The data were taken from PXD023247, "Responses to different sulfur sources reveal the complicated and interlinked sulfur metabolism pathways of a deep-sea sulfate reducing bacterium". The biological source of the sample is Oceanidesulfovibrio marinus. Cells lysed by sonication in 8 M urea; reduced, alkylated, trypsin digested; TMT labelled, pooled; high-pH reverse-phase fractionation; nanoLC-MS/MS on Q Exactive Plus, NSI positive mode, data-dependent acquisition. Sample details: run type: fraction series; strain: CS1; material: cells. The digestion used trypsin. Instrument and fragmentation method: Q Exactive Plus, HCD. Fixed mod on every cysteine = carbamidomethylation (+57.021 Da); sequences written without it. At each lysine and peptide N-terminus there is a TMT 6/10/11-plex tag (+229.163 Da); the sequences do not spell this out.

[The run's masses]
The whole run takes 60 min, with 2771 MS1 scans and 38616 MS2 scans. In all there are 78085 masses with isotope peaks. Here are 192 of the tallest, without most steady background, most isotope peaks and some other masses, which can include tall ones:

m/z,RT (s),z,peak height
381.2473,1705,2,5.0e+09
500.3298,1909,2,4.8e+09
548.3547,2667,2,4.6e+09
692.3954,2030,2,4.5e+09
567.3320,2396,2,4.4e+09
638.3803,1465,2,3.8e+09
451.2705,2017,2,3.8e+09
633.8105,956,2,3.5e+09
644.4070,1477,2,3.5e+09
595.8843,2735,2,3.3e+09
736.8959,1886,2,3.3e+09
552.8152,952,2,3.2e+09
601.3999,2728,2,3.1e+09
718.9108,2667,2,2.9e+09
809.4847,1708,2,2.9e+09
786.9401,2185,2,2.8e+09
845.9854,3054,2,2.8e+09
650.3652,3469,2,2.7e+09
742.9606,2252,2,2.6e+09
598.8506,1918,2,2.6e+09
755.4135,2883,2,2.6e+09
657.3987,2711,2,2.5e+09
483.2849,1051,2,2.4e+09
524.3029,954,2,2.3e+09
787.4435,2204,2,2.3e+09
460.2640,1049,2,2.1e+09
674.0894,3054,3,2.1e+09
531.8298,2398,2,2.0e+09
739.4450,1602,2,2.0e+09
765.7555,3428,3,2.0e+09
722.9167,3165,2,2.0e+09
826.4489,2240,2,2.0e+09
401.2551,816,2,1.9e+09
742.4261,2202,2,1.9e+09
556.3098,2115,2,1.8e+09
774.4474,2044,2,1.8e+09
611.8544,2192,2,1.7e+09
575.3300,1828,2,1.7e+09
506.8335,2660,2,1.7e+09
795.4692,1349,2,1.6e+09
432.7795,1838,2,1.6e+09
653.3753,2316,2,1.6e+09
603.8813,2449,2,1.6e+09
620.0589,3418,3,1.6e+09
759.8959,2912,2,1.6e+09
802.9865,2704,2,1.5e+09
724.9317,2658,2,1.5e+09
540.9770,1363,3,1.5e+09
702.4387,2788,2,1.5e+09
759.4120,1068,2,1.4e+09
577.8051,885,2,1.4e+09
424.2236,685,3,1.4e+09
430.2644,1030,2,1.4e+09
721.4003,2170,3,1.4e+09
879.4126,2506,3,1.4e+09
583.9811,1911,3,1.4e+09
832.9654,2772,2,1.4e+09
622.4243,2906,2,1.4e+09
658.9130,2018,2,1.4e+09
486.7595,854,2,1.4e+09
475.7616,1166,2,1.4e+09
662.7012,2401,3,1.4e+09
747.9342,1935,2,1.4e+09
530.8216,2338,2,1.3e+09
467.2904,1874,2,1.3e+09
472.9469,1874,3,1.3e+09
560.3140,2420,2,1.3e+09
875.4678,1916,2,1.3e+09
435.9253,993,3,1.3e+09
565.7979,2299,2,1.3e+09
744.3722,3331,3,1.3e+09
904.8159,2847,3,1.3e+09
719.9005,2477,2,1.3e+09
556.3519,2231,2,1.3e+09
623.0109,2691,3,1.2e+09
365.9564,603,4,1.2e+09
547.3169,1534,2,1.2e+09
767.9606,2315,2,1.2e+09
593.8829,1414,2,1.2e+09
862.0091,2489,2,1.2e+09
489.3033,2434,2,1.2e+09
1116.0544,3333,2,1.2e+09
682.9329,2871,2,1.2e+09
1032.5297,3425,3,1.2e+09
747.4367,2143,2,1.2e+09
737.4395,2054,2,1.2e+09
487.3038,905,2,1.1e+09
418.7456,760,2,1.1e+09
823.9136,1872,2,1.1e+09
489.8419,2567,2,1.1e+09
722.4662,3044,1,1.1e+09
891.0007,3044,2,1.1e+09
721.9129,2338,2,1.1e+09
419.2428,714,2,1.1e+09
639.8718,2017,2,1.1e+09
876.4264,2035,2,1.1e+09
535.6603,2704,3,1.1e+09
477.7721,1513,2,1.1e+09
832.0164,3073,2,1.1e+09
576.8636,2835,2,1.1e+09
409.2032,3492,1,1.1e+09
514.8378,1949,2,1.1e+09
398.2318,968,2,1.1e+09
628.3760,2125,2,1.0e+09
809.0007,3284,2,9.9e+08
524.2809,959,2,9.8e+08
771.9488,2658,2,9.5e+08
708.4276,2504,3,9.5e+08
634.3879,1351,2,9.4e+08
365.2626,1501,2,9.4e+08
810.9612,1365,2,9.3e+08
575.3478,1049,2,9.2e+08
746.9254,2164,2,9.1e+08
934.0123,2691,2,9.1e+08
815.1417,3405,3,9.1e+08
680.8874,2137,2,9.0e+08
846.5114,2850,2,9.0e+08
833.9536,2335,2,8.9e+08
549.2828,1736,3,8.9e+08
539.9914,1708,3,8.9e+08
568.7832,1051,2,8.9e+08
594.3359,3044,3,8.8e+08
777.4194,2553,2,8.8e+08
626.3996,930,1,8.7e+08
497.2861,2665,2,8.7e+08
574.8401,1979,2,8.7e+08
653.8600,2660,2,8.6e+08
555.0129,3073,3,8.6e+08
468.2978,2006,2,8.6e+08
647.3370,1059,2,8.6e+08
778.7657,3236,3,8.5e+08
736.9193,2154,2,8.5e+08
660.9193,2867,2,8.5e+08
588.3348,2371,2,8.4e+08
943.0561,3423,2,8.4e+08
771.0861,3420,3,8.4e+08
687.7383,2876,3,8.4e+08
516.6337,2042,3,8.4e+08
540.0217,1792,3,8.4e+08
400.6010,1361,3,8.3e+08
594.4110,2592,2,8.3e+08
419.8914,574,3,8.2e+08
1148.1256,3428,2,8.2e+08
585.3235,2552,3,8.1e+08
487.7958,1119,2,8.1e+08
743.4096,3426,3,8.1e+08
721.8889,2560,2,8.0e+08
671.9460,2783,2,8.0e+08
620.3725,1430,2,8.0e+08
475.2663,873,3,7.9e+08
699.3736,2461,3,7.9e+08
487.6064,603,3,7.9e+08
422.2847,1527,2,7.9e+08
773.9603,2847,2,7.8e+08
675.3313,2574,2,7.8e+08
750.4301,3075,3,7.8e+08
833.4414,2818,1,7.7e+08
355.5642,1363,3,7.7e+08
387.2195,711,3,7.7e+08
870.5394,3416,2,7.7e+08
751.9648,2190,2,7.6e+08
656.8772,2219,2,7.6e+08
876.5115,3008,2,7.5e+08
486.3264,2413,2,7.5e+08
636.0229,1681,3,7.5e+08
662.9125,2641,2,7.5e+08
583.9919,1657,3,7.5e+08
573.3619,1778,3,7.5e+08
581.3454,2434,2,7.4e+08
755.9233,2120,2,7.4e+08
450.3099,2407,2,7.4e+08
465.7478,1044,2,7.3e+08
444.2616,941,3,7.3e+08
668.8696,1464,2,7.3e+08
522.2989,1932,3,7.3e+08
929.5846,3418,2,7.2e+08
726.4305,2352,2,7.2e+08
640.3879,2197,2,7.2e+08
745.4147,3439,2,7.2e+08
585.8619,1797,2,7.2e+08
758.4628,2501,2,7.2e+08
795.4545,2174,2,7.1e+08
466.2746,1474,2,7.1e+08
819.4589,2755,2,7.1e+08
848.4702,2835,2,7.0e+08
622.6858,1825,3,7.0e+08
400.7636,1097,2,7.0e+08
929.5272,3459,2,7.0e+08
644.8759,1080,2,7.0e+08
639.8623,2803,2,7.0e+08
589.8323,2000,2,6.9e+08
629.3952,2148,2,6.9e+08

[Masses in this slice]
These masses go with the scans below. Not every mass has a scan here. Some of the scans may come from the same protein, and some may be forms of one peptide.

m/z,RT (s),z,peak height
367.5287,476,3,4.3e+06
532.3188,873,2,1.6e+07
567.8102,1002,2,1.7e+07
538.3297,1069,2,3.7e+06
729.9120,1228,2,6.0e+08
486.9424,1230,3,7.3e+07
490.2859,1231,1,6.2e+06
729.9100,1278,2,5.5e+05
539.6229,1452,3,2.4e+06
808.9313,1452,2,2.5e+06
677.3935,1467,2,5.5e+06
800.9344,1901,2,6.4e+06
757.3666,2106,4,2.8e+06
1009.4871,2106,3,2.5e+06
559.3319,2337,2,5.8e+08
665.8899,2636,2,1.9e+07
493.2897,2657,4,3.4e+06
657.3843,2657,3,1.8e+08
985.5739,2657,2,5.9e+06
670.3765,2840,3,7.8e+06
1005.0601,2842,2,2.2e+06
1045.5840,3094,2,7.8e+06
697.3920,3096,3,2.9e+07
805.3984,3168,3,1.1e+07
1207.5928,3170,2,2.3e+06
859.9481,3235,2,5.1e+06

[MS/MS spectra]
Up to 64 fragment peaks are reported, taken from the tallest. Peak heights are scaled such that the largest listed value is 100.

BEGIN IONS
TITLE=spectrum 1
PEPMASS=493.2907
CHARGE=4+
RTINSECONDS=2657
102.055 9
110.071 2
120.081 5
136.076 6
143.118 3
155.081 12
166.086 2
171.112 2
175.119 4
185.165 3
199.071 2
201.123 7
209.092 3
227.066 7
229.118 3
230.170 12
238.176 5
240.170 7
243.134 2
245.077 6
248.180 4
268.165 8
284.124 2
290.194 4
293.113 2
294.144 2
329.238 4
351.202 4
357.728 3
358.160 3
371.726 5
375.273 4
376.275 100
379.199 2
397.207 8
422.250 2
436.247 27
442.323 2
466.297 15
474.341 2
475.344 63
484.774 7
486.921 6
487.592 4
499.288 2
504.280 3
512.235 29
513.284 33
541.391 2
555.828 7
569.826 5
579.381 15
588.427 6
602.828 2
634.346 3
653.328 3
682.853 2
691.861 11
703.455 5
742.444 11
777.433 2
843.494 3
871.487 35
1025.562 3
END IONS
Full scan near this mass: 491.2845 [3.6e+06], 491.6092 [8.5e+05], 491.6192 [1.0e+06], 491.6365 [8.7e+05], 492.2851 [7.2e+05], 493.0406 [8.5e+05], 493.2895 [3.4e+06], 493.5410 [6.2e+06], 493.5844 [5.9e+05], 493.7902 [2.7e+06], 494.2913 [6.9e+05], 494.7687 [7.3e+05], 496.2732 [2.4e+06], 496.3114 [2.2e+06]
Annotated peaks: y1 +K 376.28; y2 +V 475.34; y2 2+ 238.18; y3 +L 588.43; y4 +D 703.46; b1 +V 329.24; b2 +H 466.30; b3 +I 579.38; b3 2+ 290.19; b4 +Y 742.44; b4 2+ 371.73; b5 +E 871.49; b5 2+ 436.25; b6 2+ +P 484.77; b7 +G 1025.56; b7 2+ 513.28; b8 2+ +L 569.83; b9 2+ +E 634.35; b10 2+ +D 691.86; b7-H2O 2+ 504.28; b10-H2O 2+ 682.85; a5 843.49; GL-CO internal 143.12; PG internal 155.08; GL internal 171.11; DL-CO internal 201.12; ED-H2O internal 227.07; DL internal 229.12; LE internal 243.13; ED internal 245.08; PGL internal 268.17; EPG internal 284.12; YE internal 293.11; LED internal 358.16; EPGL internal 397.21; PGLED internal 512.24; immonium E 102.06; immonium H 110.07; immonium Y 136.08; whole tag 230.17
ID: VHIYEPGLEDLVK (99%)
Source protein: UDP-glucose 6-dehydrogenase (DQK91_06730, A0A6P1ZMD2)

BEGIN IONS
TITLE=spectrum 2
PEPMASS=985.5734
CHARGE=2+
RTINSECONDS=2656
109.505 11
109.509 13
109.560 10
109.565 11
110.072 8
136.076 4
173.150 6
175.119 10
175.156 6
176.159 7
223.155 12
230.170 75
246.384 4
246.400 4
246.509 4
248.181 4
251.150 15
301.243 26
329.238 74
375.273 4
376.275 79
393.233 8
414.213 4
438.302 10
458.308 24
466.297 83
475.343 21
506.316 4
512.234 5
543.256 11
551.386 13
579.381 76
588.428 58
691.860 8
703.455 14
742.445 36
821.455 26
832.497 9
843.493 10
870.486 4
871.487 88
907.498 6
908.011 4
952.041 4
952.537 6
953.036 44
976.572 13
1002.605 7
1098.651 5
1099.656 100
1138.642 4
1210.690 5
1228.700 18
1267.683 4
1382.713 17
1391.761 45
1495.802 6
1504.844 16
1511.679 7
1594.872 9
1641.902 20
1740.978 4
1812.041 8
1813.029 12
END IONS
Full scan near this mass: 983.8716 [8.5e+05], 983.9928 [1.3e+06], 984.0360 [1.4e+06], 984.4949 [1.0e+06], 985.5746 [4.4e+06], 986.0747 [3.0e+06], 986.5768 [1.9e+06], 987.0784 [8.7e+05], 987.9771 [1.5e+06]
The same neutral mass as scan 1, at another charge and at about the same time. The peaks in common include that scan's b3, b4, b5, b10 2+, y1, y2, y3 and y4.
Annotated peaks: y1 +K 376.28; y2 +V 475.34; y3 +L 588.43; y4 +D 703.46; y5 +E 832.50; y7 +GL 1002.61; y8 +P 1099.66; y9 +E 1228.70; y10 +Y 1391.76; y11 +I 1504.84; y12 +H 1641.90; y12 2+ 821.46; b1 +V 329.24; b2 +H 466.30; b3 +I 579.38; b4 +Y 742.45; b5 +E 871.49; b8 +PGL 1138.64; b9 +E 1267.68; b10 +D 1382.71; b10 2+ 691.86; b11 +L 1495.80; b12 +V 1594.87; y9-H2O 1210.69; a1 301.24; a2 438.30; a3 551.39; a5 843.49; precursor-H2O 2+ 976.57; HI-CO internal 223.16; HI internal 251.15; HIY internal 414.21; PGLED internal 512.23; HIYE internal 543.26; immonium H 110.07; immonium Y 136.08; whole tag 230.17
ID: VHIYEPGLEDLVK (99%)
Source protein: UDP-glucose 6-dehydrogenase (DQK91_06730, A0A6P1ZMD2)

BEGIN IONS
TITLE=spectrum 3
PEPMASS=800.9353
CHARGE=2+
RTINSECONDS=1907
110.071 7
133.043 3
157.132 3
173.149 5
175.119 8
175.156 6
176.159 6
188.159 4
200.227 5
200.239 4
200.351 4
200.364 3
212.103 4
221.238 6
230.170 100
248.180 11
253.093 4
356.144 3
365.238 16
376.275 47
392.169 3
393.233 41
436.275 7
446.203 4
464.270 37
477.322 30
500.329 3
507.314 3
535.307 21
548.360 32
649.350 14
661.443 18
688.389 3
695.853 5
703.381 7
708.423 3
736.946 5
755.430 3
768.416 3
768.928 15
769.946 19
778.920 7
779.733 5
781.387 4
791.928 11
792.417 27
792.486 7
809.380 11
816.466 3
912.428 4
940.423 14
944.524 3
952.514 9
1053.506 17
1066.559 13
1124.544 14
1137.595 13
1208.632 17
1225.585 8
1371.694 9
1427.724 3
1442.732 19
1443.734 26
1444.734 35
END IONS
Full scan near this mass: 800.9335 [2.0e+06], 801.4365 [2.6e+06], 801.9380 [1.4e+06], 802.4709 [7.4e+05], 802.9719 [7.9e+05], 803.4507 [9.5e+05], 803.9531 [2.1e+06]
Annotated peaks: y1 +K 376.28; y2 +T 477.32; y3 +A 548.36; y4 +L 661.44; y5 +M 792.49; y6 +C 952.51; y7 +N 1066.56; y8 +A 1137.60; y9 +A 1208.63; b1 +Y 393.23; b2 +A 464.27; b3 +A 535.31; b4 +N 649.35; b5 +C 809.38; b6 +M 940.42; b7 +L 1053.51; b8 +A 1124.54; b9 +T 1225.59; a1 365.24; a2 436.28; a3 507.31; a5 781.39; a6 912.43; precursor-H2O 2+ 791.93; precursor-NH3 2+ 792.42; immonium C(cam) 133.04; whole tag 230.17
ID: YAANCMLATK (99%)
Source protein: UDP-glucose 6-dehydrogenase (DQK91_06730, A0A6P1ZMD2)

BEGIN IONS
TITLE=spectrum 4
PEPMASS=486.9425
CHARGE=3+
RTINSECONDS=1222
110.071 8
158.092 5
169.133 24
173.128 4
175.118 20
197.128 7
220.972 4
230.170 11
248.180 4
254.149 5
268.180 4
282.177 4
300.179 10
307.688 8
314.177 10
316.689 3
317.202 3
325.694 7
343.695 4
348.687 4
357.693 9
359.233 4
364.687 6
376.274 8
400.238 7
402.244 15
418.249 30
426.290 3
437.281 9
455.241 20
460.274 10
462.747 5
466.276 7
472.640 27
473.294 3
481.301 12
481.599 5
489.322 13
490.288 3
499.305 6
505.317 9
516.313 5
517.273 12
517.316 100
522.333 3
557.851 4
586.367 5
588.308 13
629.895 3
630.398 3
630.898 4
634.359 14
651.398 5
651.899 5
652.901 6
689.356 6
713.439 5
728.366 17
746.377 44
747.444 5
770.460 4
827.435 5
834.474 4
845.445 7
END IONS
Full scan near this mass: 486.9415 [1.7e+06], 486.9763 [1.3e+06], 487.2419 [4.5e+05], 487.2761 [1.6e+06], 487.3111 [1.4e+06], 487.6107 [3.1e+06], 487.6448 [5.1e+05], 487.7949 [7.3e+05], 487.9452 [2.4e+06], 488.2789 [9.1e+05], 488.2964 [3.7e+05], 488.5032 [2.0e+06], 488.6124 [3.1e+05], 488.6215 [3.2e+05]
Annotated peaks: y1 +R 175.12; y3 +QV 402.24; y4 +D 517.27; y5 +A 588.31; y6 +T 689.36; y7 +G 746.38; y8 +V 845.45; b1 +S 317.20; b2 +T 418.25; b3 +V 517.32; b5 +PV 713.44; b6 +G 770.46; y1-NH3 158.09; y7-H2O 728.37; y7-H2O 2+ 364.69; y8-H2O 827.44; y9-H2O 2+ 462.75; b2-H2O 400.24; b3-H2O 499.31; a3 489.32; VP-CO internal 169.13; VP internal 197.13; PVG internal 254.15; whole tag 230.17
ID: STVPVGTADQVR (99%)
Source protein: UDP-glucose 6-dehydrogenase (DQK91_06730, A0A6P1ZMD2)

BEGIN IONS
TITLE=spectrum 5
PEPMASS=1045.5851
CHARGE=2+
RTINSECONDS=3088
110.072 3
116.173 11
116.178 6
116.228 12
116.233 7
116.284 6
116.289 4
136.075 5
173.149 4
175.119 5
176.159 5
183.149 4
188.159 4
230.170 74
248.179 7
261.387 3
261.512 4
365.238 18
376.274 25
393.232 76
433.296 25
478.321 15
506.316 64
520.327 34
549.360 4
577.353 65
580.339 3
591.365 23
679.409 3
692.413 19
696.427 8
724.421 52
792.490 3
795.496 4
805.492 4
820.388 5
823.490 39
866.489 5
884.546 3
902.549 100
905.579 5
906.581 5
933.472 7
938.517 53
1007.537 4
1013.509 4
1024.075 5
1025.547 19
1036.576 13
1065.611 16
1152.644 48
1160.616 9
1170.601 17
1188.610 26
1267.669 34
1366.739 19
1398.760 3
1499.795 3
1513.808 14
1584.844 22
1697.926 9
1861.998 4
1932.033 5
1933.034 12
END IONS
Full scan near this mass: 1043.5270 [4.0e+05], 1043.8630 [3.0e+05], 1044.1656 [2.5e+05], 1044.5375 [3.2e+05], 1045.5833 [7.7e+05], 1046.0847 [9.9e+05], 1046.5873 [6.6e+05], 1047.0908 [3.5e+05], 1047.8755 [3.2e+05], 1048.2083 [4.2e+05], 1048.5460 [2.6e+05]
Annotated peaks: y1 +K 376.27; y2 +G 433.30; y3 +S 520.33; y4 +A 591.37; y5 +T 692.41; y6 +L 805.49; y7 +P 902.55; y8 +Y 1065.61; y9 +S 1152.64; y10 +D 1267.67; y11 +V 1366.74; y12 +F 1513.81; y13 +A 1584.84; y14 +I 1697.93; b1 +Y 393.23; b2 +I 506.32; b3 +A 577.35; b4 +F 724.42; b5 +V 823.49; b6 +D 938.52; b7 +S 1025.55; b8 +Y 1188.61; b11 +PLT 1499.80; y7-H2O 884.55; b7-H2O 1007.54; b8-H2O 1170.60; a1 365.24; a2 478.32; a3 549.36; a4 696.43; a5 795.50; a8 1160.62; precursor-H2O 2+ 1036.58; immonium Y 136.08; whole tag 230.17
ID: YIAFVDSYPLTASGK (99%)
Source protein: AMP-binding protein (E8L03_16670, A0ABX6NLF6)

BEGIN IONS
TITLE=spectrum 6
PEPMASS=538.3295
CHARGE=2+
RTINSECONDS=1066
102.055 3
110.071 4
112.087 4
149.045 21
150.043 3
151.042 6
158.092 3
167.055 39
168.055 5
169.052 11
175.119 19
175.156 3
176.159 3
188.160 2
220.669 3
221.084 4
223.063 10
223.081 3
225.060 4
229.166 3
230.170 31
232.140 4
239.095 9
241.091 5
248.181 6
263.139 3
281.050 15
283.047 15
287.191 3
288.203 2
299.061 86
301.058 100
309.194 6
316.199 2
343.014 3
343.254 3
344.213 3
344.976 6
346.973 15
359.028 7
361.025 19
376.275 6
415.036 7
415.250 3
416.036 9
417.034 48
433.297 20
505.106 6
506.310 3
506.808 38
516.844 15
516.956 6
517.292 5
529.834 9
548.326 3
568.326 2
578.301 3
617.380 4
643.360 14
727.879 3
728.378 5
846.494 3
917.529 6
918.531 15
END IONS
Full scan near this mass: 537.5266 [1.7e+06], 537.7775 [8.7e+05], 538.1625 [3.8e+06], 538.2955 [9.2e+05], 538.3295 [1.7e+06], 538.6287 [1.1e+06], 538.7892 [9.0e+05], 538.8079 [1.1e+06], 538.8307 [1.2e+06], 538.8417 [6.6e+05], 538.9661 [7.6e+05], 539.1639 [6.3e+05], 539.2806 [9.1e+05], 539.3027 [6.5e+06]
Annotated peaks: y1 +K 376.28; y2 +G 433.30; y3 +D 548.33; b1 +G 287.19; b2 +G 344.21; b3 +A 415.25; b5 +LD 643.36; whole tag 230.17
ID: GGALDGK (90%)
Source protein: Carboxymuconolactone decarboxylase family protein (E8L03_10590, A0ABX6NFF6)

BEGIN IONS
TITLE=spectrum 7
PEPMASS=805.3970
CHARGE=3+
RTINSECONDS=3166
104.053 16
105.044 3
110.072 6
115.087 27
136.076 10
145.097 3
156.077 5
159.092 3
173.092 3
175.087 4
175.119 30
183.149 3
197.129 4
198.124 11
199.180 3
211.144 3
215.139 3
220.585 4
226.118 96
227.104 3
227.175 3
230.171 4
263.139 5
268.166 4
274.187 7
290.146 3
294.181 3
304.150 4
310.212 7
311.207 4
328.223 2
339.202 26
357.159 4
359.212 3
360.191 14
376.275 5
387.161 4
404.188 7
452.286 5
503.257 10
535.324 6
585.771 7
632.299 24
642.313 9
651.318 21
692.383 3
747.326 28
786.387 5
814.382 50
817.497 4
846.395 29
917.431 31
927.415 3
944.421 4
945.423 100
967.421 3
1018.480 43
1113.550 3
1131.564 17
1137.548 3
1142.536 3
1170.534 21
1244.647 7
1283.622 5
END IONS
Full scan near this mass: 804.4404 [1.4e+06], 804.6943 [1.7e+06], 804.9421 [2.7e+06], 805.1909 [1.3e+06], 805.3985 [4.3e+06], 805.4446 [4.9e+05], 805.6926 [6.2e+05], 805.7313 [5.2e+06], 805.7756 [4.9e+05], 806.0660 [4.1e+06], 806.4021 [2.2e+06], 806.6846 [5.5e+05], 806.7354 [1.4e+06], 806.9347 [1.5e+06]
Annotated peaks: y1 +R 175.12; y2 +D 290.15; y3 +N 404.19; y4 +V 503.26; y5 +E 632.30; y6 +D 747.33; y7 +V 846.40; y8 +A 917.43; y9 +T 1018.48; y10 +L 1131.56; y11 +L 1244.65; b1 +E 359.21; b3 +YE 651.32; b4 +Y 814.38; b5 +M 945.42; b7 +PQ 1170.53; b8 +L 1283.62; y3-NH3 387.16; y10-H2O 1113.55; b5-H2O 927.42; a4 786.39; a7 1142.54; TA-CO internal 145.10; TA internal 173.09; LT-H2O internal 197.13; PQ-CO internal 198.12; LL-CO internal 199.18; LT internal 215.14; PQ internal 226.12; LL internal 227.18; LLT-H2O internal 310.21; LLT internal 328.22; PQL internal 339.20; MPQ internal 357.16; PQLL internal 452.29; immonium M 104.05; immonium Y 136.08; whole tag 230.17
ID: EYEYMPQLLTAVDEVNDR (99%)
Source protein: UDP-glucose 6-dehydrogenase (DQK91_06730, A0A6P1ZMD2)

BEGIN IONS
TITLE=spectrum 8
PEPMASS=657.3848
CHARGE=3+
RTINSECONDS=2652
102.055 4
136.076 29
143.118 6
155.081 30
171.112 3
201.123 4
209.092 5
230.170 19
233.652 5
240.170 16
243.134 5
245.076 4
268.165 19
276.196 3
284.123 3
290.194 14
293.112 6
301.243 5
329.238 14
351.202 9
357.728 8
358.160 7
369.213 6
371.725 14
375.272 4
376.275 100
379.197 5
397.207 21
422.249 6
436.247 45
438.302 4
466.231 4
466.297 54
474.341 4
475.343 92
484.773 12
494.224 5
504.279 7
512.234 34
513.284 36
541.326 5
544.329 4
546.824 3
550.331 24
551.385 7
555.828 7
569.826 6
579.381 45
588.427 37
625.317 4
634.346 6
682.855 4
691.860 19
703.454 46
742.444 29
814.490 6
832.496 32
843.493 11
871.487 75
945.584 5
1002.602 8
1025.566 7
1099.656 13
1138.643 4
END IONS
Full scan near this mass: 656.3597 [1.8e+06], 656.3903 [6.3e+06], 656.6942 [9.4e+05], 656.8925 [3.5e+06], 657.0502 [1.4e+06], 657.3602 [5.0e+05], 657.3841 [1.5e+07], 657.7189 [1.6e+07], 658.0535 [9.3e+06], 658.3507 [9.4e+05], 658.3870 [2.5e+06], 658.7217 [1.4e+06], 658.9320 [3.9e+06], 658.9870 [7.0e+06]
The same neutral mass as scan 2, in a different charge state and at about the same time. Recurring here: that scan's b10 2+, y1, y2, y3, y4, y5, y7 and y8.
Annotated peaks: y1 +K 376.28; y2 +V 475.34; y3 +L 588.43; y4 +D 703.45; y5 +E 832.50; y6 +L 945.58; y7 +G 1002.60; y8 +P 1099.66; y8 2+ 550.33; b1 +V 329.24; b2 +H 466.30; b2 2+ 233.65; b3 +I 579.38; b3 2+ 290.19; b4 +Y 742.44; b4 2+ 371.73; b5 +E 871.49; b5 2+ 436.25; b6 2+ +P 484.77; b7 +G 1025.57; b7 2+ 513.28; b8 +L 1138.64; b8 2+ 569.83; b9 2+ +E 634.35; b10 2+ +D 691.86; y5-H2O 814.49; y8-H2O 2+ 541.33; b7-H2O 2+ 504.28; b10-H2O 2+ 682.86; a1 301.24; a2 438.30; a3 551.39; a5 843.49; GL-CO internal 143.12; PG internal 155.08; GL internal 171.11; LE internal 243.13; ED internal 245.08; PGL internal 268.17; EPG internal 284.12; YE internal 293.11; LED internal 358.16; EPGL internal 397.21; PGLED internal 512.23; PGLEDL internal 625.32; immonium E 102.06; immonium Y 136.08; whole tag 230.17
ID: VHIYEPGLEDLVK (99%)
Source protein: UDP-glucose 6-dehydrogenase (DQK91_06730, A0A6P1ZMD2)

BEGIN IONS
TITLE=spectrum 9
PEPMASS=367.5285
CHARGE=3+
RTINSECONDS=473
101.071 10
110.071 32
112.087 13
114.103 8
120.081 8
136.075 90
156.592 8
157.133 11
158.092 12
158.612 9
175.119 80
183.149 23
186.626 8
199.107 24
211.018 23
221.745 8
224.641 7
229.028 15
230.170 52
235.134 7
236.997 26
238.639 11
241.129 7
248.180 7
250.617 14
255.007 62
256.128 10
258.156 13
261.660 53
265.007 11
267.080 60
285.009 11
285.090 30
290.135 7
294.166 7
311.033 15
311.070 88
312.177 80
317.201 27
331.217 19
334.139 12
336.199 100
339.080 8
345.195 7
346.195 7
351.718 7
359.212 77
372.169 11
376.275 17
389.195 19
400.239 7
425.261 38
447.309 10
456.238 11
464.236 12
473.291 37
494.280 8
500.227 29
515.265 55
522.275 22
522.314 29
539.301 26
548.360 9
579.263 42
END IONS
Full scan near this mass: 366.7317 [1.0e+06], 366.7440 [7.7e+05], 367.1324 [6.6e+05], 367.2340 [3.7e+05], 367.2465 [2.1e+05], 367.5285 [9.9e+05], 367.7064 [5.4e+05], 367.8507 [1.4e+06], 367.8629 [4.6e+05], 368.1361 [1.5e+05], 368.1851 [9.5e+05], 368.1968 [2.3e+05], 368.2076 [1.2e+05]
Annotated peaks: -
ID: no peptide assigned

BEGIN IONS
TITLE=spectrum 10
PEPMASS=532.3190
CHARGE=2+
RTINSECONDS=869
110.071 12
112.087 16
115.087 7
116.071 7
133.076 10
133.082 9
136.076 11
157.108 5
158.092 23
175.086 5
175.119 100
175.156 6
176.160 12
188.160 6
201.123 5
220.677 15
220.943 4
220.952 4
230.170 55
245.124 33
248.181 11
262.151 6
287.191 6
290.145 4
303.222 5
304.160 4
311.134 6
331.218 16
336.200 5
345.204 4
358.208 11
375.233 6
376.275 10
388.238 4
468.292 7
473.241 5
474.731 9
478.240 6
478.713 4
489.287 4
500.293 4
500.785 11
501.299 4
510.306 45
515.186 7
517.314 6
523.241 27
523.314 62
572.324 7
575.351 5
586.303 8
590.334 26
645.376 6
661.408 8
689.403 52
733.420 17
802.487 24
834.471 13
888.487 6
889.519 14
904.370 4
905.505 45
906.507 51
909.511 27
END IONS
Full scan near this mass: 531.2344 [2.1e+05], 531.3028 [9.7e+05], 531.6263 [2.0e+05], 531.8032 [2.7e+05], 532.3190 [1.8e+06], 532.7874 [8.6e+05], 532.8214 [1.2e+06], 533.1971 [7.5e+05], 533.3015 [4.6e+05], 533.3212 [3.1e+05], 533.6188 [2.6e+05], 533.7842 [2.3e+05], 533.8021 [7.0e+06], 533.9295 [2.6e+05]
Annotated peaks: y1 +R 175.12; y2 +S 262.15; y3 +I 375.23; y5 +TV 575.35; y7 +GT 733.42; b1 +T 331.22; b2 +G 388.24; b3 +T 489.29; b4 +T 590.33; b5 +V 689.40; b6 +I 802.49; b7 +S 889.52; y1-H2O 157.11; y1-NH3 158.09; y2-NH3 245.12; y3-NH3 358.21; b4-H2O 572.32; a1 303.22; a5 661.41; precursor-H2O 2+ 523.31; TV internal 201.12; immonium R-NH3 112.09; whole tag 230.17
ID: TGTTVISR (99%)
Source protein: Sulfotransferase domain-containing protein (E8L03_17645, A0ABX6NK93)

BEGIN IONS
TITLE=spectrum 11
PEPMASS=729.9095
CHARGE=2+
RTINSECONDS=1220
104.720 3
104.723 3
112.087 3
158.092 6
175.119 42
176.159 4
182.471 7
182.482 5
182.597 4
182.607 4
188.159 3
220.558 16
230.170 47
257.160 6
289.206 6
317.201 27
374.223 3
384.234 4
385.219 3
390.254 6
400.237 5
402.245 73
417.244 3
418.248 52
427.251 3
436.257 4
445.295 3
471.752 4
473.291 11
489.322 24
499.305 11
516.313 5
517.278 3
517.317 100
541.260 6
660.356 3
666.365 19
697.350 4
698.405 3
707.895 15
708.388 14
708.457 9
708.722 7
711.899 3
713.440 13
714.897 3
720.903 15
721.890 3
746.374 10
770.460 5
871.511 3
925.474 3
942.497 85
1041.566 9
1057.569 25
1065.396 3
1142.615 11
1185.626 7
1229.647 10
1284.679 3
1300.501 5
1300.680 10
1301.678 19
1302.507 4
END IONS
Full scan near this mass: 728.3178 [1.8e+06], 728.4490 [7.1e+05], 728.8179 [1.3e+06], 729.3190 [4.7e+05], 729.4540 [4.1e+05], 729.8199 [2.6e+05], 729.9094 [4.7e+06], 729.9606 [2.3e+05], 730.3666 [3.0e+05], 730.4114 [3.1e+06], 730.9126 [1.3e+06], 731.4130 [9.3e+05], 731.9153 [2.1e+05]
Same neutral mass as scan 4, in a different charge state and at about the same time. The peaks in common include that scan's b1, b2, b3, b5, b6, y1, y3 and y7.
Annotated peaks: y1 +R 175.12; y3 +QV 402.25; y7 746.37; y9 +PV 942.50; y9 2+ 471.75; y10 +V 1041.57; y11 +T 1142.62; b1 +S 317.20; b2 +T 418.25; b3 +V 517.32; b5 +PV 713.44; b6 +G 770.46; b7 +T 871.51; b9 +AD 1057.57; b10 +Q 1185.63; y1-NH3 158.09; y2-NH3 257.16; y3-H2O 384.23; y3-NH3 385.22; y9-NH3 925.47; b2-H2O 400.24; b3-H2O 499.31; a1 289.21; a2 390.25; a3 489.32; precursor-H2O 2+ 720.90; PVGTAD internal 541.26; immonium R-NH3 112.09; whole tag 230.17
ID: STVPVGTADQVR (99%)
Source protein: UDP-glucose 6-dehydrogenase (DQK91_06730, A0A6P1ZMD2)

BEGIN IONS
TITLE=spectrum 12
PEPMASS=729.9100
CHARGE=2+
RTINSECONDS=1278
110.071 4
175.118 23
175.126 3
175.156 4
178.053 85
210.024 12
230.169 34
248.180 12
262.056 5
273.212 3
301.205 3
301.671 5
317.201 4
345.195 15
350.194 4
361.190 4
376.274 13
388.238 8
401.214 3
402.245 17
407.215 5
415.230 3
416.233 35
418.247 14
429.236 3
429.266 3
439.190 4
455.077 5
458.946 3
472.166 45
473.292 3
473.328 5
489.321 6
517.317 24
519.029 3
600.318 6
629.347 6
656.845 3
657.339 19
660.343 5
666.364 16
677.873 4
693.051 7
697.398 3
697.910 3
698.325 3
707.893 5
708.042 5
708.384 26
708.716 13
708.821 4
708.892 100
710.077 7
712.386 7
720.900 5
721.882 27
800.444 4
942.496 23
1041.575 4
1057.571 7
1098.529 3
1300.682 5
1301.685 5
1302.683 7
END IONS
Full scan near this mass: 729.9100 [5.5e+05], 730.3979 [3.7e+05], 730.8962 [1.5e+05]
Same neutral mass as scan 4, in a different charge state. Recurring here: that scan's b1, b2, b3, y1 and y3.
Annotated peaks: y1 +R 175.12; y3 +QV 402.25; y9 942.50; y10 +V 1041.58; b1 +S 317.20; b2 +T 418.25; b3 +V 517.32; b9 1057.57; a3 489.32; precursor-H2O 2+ 720.90; whole tag 230.17
ID: STVPVGTADQVR (90%)
Source protein: UDP-glucose 6-dehydrogenase (DQK91_06730, A0A6P1ZMD2)

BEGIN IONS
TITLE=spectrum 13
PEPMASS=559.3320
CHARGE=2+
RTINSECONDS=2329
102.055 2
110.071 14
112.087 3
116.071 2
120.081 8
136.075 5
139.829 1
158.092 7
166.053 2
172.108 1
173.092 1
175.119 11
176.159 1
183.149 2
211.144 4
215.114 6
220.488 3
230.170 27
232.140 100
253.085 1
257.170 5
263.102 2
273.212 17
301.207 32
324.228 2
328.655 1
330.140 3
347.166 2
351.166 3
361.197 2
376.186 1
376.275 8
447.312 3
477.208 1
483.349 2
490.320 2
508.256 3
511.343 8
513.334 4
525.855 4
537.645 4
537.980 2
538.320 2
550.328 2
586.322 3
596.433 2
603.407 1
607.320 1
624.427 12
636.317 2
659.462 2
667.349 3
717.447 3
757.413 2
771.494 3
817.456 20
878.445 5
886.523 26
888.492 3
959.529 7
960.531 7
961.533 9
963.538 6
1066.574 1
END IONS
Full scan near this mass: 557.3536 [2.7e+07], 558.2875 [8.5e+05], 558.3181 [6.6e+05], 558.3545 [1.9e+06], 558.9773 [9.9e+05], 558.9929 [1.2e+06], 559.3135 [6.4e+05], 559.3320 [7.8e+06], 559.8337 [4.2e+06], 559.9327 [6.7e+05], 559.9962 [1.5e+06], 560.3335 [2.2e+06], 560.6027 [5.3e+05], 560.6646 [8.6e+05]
Annotated peaks: y1 +R 175.12; y2 +G 232.14; y3 +D 347.17; y5 +LF 607.32; y7 +PL 817.46; b1 +A 301.21; b3 +PL 511.34; b4 +L 624.43; b5 +F 771.49; b6 +D 886.52; y1-NH3 158.09; y2-NH3 215.11; y3-NH3 330.14; y4-NH3 477.21; a1 273.21; a3 483.35; a4 596.43; precursor-H2O 2+ 550.33; PL-CO internal 183.15; PL internal 211.14; FD internal 263.10; PLL internal 324.23; LFD internal 376.19; PLLFD internal 586.32; immonium R-NH3 112.09; immonium F 120.08; whole tag 230.17
ID: APLLFDGR (99%)
Source protein: UDP-glucose 6-dehydrogenase (DQK91_06730, A0A6P1ZMD2)

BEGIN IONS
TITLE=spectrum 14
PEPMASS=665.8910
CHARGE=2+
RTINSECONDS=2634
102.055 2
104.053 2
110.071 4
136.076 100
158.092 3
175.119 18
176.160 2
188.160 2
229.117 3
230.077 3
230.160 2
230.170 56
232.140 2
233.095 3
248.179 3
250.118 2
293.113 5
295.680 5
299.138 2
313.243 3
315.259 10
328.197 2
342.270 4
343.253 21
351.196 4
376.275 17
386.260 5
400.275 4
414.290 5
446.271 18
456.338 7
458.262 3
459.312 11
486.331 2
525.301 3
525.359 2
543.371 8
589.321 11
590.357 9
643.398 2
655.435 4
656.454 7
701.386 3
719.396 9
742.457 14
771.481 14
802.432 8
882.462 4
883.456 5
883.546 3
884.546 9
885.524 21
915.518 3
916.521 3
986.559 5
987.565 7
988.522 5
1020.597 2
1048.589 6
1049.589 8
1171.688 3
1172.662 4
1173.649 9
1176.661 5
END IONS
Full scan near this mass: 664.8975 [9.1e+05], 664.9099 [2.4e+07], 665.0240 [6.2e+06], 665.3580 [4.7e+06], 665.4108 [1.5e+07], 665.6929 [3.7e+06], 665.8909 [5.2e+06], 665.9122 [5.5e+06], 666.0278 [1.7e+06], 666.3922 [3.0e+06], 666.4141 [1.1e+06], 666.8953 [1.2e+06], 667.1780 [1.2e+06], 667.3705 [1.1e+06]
Annotated peaks: y1 +R 175.12; y2 +G 232.14; y8 742.46; y10 +MD 988.52; b1 +L 343.25; b3 +MD 589.32; b6 +GGV 802.43; b7 +I 915.52; b8 +A 986.56; y1-NH3 158.09; y3-NH3 328.20; a1 315.26; immonium M 104.05; whole tag 230.17; b7 iso1 916.52; b8 iso1 987.57
ID: LMDGGVIALGR (99%)
Source protein: Glycosyltransferase (E8L03_14715, A0ABX6NJA4)

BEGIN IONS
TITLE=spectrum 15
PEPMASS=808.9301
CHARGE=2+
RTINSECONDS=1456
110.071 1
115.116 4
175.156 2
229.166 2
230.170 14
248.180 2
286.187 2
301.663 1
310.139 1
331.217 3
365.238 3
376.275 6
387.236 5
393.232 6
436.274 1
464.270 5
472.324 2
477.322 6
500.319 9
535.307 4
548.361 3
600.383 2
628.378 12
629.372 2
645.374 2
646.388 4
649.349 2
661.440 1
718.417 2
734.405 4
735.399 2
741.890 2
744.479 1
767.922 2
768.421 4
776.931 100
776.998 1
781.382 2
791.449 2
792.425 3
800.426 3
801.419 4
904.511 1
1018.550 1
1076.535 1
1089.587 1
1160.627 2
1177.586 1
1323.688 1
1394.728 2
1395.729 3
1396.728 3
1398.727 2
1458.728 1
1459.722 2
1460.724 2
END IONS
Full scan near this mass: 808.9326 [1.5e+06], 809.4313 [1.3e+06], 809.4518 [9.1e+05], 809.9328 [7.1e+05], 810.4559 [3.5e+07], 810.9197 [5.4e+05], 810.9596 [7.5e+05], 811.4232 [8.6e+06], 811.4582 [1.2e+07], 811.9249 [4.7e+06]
Compared with scan 3, the neutral mass is about 15.99 Da heavier. Recurring here: scan 3's b1, b2, b3, b4, y1, y2, y3 and y4.
Annotated peaks: y1 +K 376.28; y2 +T 477.32; y3 +A 548.36; y4 +L 661.44; b1 +Y 393.23; b2 +A 464.27; b3 +A 535.31; b4 +N 649.35; y5-CH4SO 744.48; y5-NH3 791.45; y6-CH4SO 904.51; y7-CH4SO 1018.55; y8-CH4SO 1089.59; y9-CH4SO 1160.63; b8-CH4SO 1076.54; b9-CH4SO 1177.59; a1 365.24; a2 436.27; precursor-CH4SO 2+ 776.93; whole tag 230.17
ID: YAANCM[Oxidation]LATK (99%)
Source protein: UDP-glucose 6-dehydrogenase (DQK91_06730, A0A6P1ZMD2)

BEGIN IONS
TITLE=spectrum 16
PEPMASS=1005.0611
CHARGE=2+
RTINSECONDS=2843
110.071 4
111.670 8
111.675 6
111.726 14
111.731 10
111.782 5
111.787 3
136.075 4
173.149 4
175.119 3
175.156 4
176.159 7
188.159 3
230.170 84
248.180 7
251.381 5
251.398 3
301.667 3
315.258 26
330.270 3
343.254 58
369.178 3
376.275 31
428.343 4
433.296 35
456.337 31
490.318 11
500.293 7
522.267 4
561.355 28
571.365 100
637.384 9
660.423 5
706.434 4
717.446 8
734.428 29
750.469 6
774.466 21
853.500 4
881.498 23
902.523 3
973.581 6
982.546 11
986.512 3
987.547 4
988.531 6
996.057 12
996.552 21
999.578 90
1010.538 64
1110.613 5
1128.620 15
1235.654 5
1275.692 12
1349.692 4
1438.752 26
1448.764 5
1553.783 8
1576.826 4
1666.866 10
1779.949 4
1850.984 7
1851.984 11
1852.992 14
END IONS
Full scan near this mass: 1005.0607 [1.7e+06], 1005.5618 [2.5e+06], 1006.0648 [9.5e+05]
Annotated peaks: y1 +K 376.28; y2 +G 433.30; y3 +Q 561.36; y4 +V 660.42; y5 +G 717.45; y6 +G 774.47; y7 +Q 902.52; y8 +P 999.58; y8 2+ 500.29; y9 +E 1128.62; y10 +F 1275.69; y11 +Y 1438.75; y12 +D 1553.78; y13 +I 1666.87; b1 +I 343.25; b2 +I 456.34; b3 +D 571.37; b4 +Y 734.43; b5 +F 881.50; b6 +E 1010.54; b8 +PQ 1235.65; b10 +GG 1349.69; b11 +V 1448.76; b12 +Q 1576.83; y8-NH3 982.55; y9-H2O 1110.61; a1 315.26; a2 428.34; a4 706.43; a5 853.50; precursor-H2O 2+ 996.06; precursor-NH3 2+ 996.55; immonium Y 136.08; whole tag 230.17
ID: IIDYFEPQGGVQGK (99%)
Source protein: UDP-glucose 6-dehydrogenase (DQK91_06730, A0A6P1ZMD2)

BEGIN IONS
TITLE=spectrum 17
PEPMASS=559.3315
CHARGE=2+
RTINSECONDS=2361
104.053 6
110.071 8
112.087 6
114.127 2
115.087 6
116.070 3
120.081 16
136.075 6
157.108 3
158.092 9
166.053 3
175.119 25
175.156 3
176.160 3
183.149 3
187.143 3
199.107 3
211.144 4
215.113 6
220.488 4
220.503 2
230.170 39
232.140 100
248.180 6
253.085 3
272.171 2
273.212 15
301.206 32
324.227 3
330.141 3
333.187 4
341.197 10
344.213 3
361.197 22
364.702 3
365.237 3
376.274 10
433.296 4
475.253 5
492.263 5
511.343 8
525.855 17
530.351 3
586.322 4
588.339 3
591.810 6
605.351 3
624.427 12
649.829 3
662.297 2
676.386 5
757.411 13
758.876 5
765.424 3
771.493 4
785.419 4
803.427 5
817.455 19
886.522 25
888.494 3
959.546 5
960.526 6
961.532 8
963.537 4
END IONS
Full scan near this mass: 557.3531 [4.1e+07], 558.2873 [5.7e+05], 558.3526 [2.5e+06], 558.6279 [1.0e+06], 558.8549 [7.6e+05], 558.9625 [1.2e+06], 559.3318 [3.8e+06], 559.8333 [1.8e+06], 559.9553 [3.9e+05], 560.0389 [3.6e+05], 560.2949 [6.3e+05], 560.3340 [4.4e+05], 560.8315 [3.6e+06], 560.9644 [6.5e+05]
The same precursor as scan 13. Recurring here: scan 13's b1, b3, b4, b5, b6, y1, y2 and y7.
Annotated peaks: y1 +R 175.12; y2 +G 232.14; y7 817.46; b1 +A 301.21; b3 +PL 511.34; b4 +L 624.43; b5 +F 771.49; b6 +D 886.52; y1-H2O 157.11; y1-NH3 158.09; y2-NH3 215.11; y3-NH3 330.14; a1 273.21; PL-CO internal 183.15; PL internal 211.14; PLL internal 324.23; PLLFD internal 586.32; immonium R-NH3 112.09; immonium F 120.08; whole tag 230.17
ID: APLLFDGR (98%)
Source protein: UDP-glucose 6-dehydrogenase (DQK91_06730, A0A6P1ZMD2)

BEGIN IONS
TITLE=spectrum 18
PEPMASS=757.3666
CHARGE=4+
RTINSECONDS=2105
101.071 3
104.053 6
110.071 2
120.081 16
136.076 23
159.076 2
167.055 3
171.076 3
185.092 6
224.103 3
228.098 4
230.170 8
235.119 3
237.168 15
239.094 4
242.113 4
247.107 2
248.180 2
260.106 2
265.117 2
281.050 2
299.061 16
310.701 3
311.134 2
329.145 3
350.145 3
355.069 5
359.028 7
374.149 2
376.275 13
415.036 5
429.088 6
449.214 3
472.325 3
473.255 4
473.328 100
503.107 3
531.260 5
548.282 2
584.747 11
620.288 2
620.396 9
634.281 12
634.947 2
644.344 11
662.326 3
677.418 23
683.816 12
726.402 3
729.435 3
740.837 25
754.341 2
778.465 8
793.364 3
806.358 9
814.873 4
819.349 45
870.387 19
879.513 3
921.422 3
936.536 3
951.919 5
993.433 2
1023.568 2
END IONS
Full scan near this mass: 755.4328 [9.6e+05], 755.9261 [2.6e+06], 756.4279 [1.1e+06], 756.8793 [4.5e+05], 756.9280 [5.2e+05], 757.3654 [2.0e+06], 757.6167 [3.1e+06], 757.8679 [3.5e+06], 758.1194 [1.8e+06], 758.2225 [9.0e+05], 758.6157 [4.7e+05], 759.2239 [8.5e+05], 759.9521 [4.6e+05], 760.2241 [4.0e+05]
Annotated peaks: y1 +K 376.28; y2 +P 473.33; y2 2+ 237.17; y3 +F 620.40; y3 2+ 310.70; y4 +G 677.42; y5 +T 778.47; y6 +T 879.51; y7 +G 936.54; y8 +S 1023.57; y10 2+ +YT 644.34; b2 +QD 473.26; b5 +ACD 819.35; b8 2+ +PHD 584.75; b9 2+ +V 634.28; b10 2+ +V 683.82; b11 2+ +N 740.84; b12 2+ +M 806.36; b13 2+ +Q 870.39; b14 2+ +Y 951.92; b15-H2O 2+ 993.43; GT internal 159.08; PH internal 235.12; YT-H2O internal 247.11; MQ internal 260.11; YT internal 265.12; DPH internal 350.15; NMQ internal 374.15; PHDV internal 449.21; PHDVV internal 548.28; PHDVVN internal 662.33; immonium Q 101.07; immonium M 104.05; immonium H 110.07; immonium F 120.08; immonium Y 136.08; whole tag 230.17
ID: QDACDPHDVVNMQYTSGTTGFPK (99%)
Source protein: AMP-binding protein (E8L03_16670, A0ABX6NLF6)

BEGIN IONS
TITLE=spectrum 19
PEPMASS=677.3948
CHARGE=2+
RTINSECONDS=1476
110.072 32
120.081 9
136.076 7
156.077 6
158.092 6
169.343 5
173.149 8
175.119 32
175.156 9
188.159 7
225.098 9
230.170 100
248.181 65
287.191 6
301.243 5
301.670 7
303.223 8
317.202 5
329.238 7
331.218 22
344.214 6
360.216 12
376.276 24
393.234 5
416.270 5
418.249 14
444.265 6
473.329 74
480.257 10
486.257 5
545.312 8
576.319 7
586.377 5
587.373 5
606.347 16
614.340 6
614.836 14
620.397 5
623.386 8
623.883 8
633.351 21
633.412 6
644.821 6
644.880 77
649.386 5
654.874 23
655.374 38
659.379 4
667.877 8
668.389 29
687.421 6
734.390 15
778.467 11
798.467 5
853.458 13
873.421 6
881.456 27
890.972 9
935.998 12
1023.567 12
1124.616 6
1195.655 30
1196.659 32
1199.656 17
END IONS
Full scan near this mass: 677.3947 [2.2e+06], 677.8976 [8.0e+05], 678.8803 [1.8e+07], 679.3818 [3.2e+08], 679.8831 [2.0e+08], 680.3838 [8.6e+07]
Against scan 18, the neutral mass is about 1672.66 Da lighter. The peaks in common include that scan's y1, y2, y3, y5 and y8.
Annotated peaks: y1 +K 376.28; y2 +P 473.33; y3 +F 620.40; y5 +TG 778.47; y8 +SGT 1023.57; b1 +T 331.22; b2 +S 418.25; b4 +GT 576.32; b6 +TG 734.39; b7 +F 881.46; a1 303.22; a7 853.46; precursor-H2O 2+ 668.39; immonium F 120.08; whole tag 230.17
ID: TSGTTGFPK (99%)
Source protein: AMP-binding protein (E8L03_16670, A0ABX6NLF6)

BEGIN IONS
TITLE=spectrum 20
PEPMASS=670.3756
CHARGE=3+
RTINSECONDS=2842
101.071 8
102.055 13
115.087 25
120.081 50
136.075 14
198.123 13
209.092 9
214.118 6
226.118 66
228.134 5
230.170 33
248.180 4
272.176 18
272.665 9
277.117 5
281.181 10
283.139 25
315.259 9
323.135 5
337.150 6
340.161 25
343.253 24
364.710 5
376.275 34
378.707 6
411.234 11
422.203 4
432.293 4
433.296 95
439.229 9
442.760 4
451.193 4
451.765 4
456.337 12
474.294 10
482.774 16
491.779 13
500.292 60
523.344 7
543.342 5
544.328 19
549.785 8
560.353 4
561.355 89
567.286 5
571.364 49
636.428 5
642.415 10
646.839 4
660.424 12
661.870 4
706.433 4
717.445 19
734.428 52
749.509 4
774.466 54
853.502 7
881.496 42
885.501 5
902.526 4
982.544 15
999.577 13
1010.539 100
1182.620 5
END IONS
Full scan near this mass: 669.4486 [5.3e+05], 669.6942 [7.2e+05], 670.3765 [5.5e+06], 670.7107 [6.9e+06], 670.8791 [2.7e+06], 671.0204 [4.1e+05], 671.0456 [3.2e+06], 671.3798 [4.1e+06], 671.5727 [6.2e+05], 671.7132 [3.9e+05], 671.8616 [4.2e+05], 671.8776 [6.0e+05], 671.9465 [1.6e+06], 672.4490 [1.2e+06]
Same neutral mass as scan 16, at another charge and at about the same time. Shared peaks include that scan's y2, y3, y4, y5, y6, y7, y8 and y8 2+.
Annotated peaks: y1 +K 376.28; y2 +G 433.30; y3 +Q 561.36; y3 2+ 281.18; y4 +V 660.42; y5 +G 717.45; y6 +G 774.47; y7 +Q 902.53; y7 2+ 451.77; y8 +P 999.58; y8 2+ 500.29; b1 +I 343.25; b2 +I 456.34; b3 +D 571.36; b4 +Y 734.43; b5 +F 881.50; b6 +E 1010.54; y3-H2O 543.34; y3-NH3 544.33; y3-NH3 2+ 272.67; y4-H2O 642.42; y7-NH3 885.50; y8-NH3 982.54; y8-NH3 2+ 491.78; a1 315.26; a4 706.43; a5 853.50; PQ-CO internal 198.12; GGV internal 214.12; PQ internal 226.12; VQ internal 228.13; FE internal 277.12; PQG internal 283.14; PQGG internal 340.16; PQGGV internal 439.23; PQGGVQ internal 567.29; immonium Q 101.07; immonium E 102.06; immonium F 120.08; immonium Y 136.08; whole tag 230.17
ID: IIDYFEPQGGVQGK (99%)
Source protein: UDP-glucose 6-dehydrogenase (DQK91_06730, A0A6P1ZMD2)

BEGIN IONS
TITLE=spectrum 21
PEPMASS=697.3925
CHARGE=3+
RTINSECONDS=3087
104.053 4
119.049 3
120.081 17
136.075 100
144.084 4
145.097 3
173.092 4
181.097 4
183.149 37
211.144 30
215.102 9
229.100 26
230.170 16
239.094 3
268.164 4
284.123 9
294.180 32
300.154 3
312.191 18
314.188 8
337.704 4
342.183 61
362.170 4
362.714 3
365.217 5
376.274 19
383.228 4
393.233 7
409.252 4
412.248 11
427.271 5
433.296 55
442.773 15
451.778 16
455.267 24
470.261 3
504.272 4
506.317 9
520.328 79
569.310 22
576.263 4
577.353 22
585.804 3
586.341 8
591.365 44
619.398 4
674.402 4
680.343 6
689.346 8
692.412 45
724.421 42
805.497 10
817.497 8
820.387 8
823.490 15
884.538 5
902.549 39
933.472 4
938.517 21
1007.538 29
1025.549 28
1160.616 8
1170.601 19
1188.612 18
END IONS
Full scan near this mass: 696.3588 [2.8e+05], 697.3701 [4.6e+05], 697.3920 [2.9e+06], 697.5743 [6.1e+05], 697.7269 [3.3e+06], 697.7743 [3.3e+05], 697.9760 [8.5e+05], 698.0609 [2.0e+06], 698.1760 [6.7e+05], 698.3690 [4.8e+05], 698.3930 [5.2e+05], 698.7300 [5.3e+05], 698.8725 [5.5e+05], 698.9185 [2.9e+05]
The same neutral mass as scan 5, in a different charge state and at about the same time. Recurring here: scan 5's b8, y1, y2, y3, y4, y5, y6 and y7.
Annotated peaks: y1 +K 376.27; y2 +G 433.30; y3 +S 520.33; y4 +A 591.37; y5 +T 692.41; y6 +L 805.50; y7 +P 902.55; y7 2+ 451.78; b1 +Y 393.23; b2 +I 506.32; b3 +A 577.35; b4 +F 724.42; b5 +V 823.49; b6 +D 938.52; b7 +S 1025.55; b8 +Y 1188.61; y5-H2O 674.40; y5-H2O 2+ 337.70; y7-H2O 884.54; y7-H2O 2+ 442.77; b7-H2O 1007.54; b8-H2O 1170.60; a8 1160.62; TA-CO internal 145.10; TA internal 173.09; PL-CO internal 183.15; PL internal 211.14; VD internal 215.10; PLT-H2O internal 294.18; PLT internal 312.19; FVD internal 362.17; PLTA internal 383.23; PLTAS internal 470.26; immonium F 120.08; immonium Y 136.08; whole tag 230.17
ID: YIAFVDSYPLTASGK (99%)
Source protein: AMP-binding protein (E8L03_16670, A0ABX6NLF6)
Probably mixed in: ADCIMILVPDQHQAAIYNEAIAPTVSGK, charge 5, m/z 697.58; its peaks: b3 576.26; y4 619.40; b4 689.35; y6 817.50; b5 820.39; b6 933.47

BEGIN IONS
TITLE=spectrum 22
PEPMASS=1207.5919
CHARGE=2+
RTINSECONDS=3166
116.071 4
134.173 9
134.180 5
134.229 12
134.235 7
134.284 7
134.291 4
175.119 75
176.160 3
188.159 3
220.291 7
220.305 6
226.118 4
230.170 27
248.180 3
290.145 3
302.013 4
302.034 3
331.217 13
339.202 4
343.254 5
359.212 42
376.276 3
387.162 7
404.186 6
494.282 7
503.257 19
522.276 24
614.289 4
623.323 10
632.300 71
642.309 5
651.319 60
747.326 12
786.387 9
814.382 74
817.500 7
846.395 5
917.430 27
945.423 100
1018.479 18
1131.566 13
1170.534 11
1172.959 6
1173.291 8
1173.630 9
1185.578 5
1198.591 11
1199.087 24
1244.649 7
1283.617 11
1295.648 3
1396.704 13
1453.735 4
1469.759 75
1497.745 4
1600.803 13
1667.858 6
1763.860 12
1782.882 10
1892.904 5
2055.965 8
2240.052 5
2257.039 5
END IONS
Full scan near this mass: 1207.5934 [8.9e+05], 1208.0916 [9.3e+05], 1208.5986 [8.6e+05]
Same neutral mass as scan 7, at another charge and at about the same time. The peaks in common include that scan's y4, y5, y6, y7, y8, y9, y10 and y11.
Annotated peaks: y1 +R 175.12; y2 +D 290.15; y3 +N 404.19; y4 +V 503.26; y5 +E 632.30; y6 +D 747.33; y7 +V 846.40; y8 +A 917.43; y9 +T 1018.48; y10 +L 1131.57; y11 +L 1244.65; y13 +PQ 1469.76; y14 +M 1600.80; y15 +Y 1763.86; y16 +E 1892.90; y17 +Y 2055.97; b1 +E 359.21; b2 +Y 522.28; b3 +E 651.32; b4 +Y 814.38; b5 +M 945.42; b7 +PQ 1170.53; b8 +L 1283.62; b9 +L 1396.70; b10 +T 1497.75; b12 +AV 1667.86; b13 +D 1782.88; b17 2240.05; y3-NH3 387.16; y5-H2O 614.29; a1 331.22; a2 494.28; a3 623.32; a4 786.39; precursor-H2O 2+ 1198.59; precursor-NH3 2+ 1199.09; PQ internal 226.12; PQL internal 339.20; whole tag 230.17
ID: EYEYMPQLLTAVDEVNDR (99%)
Source protein: UDP-glucose 6-dehydrogenase (DQK91_06730, A0A6P1ZMD2)

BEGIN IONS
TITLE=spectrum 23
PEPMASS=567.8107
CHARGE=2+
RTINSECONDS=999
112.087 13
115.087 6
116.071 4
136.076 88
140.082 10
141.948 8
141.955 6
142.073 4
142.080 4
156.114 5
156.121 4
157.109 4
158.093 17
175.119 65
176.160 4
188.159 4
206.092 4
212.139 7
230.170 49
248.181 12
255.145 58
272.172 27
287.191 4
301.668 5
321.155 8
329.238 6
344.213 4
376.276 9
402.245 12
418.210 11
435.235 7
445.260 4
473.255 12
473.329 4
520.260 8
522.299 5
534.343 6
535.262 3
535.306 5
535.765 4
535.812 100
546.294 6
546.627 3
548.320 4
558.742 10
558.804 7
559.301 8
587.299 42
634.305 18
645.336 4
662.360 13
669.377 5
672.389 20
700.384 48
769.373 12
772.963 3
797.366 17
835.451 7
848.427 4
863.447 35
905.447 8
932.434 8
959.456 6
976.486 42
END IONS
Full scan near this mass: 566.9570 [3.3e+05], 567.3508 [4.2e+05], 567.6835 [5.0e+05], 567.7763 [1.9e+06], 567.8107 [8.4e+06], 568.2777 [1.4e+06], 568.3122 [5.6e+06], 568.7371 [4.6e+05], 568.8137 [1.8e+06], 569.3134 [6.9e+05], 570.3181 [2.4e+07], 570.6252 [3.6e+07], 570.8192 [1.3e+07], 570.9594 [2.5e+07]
Annotated peaks: y1 +R 175.12; y2 +P 272.17; y3 +Y 435.24; y4 +I 548.32; y5 +N 662.36; y7 +GE 848.43; b1 +G 287.19; b2 +G 344.21; b3 +E 473.26; b4 +N 587.30; b5 +I 700.38; b6 +Y 863.45; y1-H2O 157.11; y1-NH3 158.09; y2-NH3 255.15; y3-NH3 418.21; y5-NH3 645.34; a3 445.26; a5 672.39; a6 835.45; precursor-H2O 2+ 558.80; precursor-NH3 2+ 559.30; immonium R-NH3 112.09; immonium Y 136.08; whole tag 230.17
ID: GGENIYPR (99%)
Source protein: AMP-binding protein (E8L03_16670, A0ABX6NLF6)

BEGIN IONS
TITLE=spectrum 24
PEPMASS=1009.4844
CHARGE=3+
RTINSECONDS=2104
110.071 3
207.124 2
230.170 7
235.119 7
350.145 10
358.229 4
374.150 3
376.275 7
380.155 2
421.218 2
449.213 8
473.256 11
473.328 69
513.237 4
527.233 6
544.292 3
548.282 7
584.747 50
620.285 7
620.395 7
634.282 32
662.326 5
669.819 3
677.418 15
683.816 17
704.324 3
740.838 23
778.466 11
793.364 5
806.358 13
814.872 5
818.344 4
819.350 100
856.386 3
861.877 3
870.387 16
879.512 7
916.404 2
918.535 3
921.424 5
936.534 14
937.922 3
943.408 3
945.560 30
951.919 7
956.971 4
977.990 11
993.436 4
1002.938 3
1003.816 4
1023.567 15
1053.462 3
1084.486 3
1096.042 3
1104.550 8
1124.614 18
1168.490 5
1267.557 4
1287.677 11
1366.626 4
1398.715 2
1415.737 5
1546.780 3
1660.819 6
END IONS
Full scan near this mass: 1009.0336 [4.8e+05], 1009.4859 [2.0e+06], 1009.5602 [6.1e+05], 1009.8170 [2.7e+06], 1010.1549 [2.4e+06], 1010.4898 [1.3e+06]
The same neutral mass as scan 18, in a different charge state and at about the same time. The peaks in common include that scan's y1, y2, y3, y4, y5, y6, y7 and y8.
Annotated peaks: y1 +K 376.28; y2 +P 473.33; y3 +F 620.40; y4 +G 677.42; y5 +T 778.47; y6 +T 879.51; y7 +G 936.53; y8 +S 1023.57; y9 +T 1124.61; y10 +Y 1287.68; y11 +Q 1415.74; y12 +M 1546.78; y13 +N 1660.82; y18 2+ 1104.55; b1 +Q 358.23; b2 +D 473.26; b3 +A 544.29; b4 +C 704.32; b5 +D 819.35; b6 +P 916.40; b7 +H 1053.46; b7 2+ 527.23; b8 +D 1168.49; b8 2+ 584.75; b9 +V 1267.56; b9 2+ 634.28; b10 +V 1366.63; b10 2+ 683.82; b11 2+ +N 740.84; b12 2+ +M 806.36; b13 2+ +Q 870.39; b14 2+ +Y 951.92; y11-NH3 1398.72; y18-NH3 2+ 1096.04; b13-NH3 2+ 861.88; b14-NH3 2+ 943.41; b15-H2O 2+ 993.44; precursor-NH3 3+ 1003.82; PH-CO internal 207.12; PH internal 235.12; DPH internal 350.15; NMQ internal 374.15; PHDV internal 449.21; PHDVV internal 548.28; PHDVVN internal 662.33; immonium H 110.07; whole tag 230.17
ID: QDACDPHDVVNMQYTSGTTGFPK (99%)
Source protein: AMP-binding protein (E8L03_16670, A0ABX6NLF6)

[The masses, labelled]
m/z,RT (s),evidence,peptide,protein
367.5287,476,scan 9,unknown,-
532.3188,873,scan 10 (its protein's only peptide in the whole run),TGTTVISR,Sulfotransferase domain-containing protein (A0ABX6NK93) (rests on one peptide)
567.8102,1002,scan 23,GGENIYPR,AMP-binding protein (A0ABX6NLF6)
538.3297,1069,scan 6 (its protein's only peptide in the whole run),GGALDGK,Carboxymuconolactone decarboxylase family protein (A0ABX6NFF6) (rests on one peptide)
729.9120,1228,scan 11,STVPVGTADQVR,UDP-glucose 6-dehydrogenase (A0A6P1ZMD2)
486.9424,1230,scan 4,STVPVGTADQVR,UDP-glucose 6-dehydrogenase (A0A6P1ZMD2)
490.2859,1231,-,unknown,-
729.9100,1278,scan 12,STVPVGTADQVR,UDP-glucose 6-dehydrogenase (A0A6P1ZMD2)
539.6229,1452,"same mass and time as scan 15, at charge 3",YAANCM[Oxidation]LATK,UDP-glucose 6-dehydrogenase (A0A6P1ZMD2)
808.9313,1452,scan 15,YAANCM[Oxidation]LATK,UDP-glucose 6-dehydrogenase (A0A6P1ZMD2)
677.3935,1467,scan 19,TSGTTGFPK,AMP-binding protein (A0ABX6NLF6)
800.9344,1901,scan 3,YAANCMLATK,UDP-glucose 6-dehydrogenase (A0A6P1ZMD2)
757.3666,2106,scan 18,QDACDPHDVVNMQYTSGTTGFPK,AMP-binding protein (A0ABX6NLF6)
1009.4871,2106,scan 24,QDACDPHDVVNMQYTSGTTGFPK,AMP-binding protein (A0ABX6NLF6)
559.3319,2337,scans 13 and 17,APLLFDGR,UDP-glucose 6-dehydrogenase (A0A6P1ZMD2)
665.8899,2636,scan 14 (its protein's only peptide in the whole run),LMDGGVIALGR,Glycosyltransferase (A0ABX6NJA4) (rests on one peptide)
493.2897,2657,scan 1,VHIYEPGLEDLVK,UDP-glucose 6-dehydrogenase (A0A6P1ZMD2)
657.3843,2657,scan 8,VHIYEPGLEDLVK,UDP-glucose 6-dehydrogenase (A0A6P1ZMD2)
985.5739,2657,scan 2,VHIYEPGLEDLVK,UDP-glucose 6-dehydrogenase (A0A6P1ZMD2)
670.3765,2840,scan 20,IIDYFEPQGGVQGK,UDP-glucose 6-dehydrogenase (A0A6P1ZMD2)
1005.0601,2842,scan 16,IIDYFEPQGGVQGK,UDP-glucose 6-dehydrogenase (A0A6P1ZMD2)
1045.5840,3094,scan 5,YIAFVDSYPLTASGK,AMP-binding protein (A0ABX6NLF6)
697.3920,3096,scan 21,YIAFVDSYPLTASGK,AMP-binding protein (A0ABX6NLF6)
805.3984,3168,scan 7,EYEYMPQLLTAVDEVNDR,UDP-glucose 6-dehydrogenase (A0A6P1ZMD2)
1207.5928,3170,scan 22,EYEYMPQLLTAVDEVNDR,UDP-glucose 6-dehydrogenase (A0A6P1ZMD2)
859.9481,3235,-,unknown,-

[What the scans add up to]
- Scans 1, 2, 3, 4, 7, 8, 11, 12, 13, 15, 16, 17, 20 and 22: 6 peptides of UDP-glucose 6-dehydrogenase (DQK91_06730, A0A6P1ZMD2). These scans cover residues 44-56, 120-131, 211-220, 280-297, 306-319 and 414-421 of its 445 residues.
- Scans 5, 18, 19, 21, 23 and 24: 4 peptides of AMP-binding protein (E8L03_16670, A0ABX6NLF6). These scans cover residues 186-208, 448-455 and 517-531 of its 550 residues.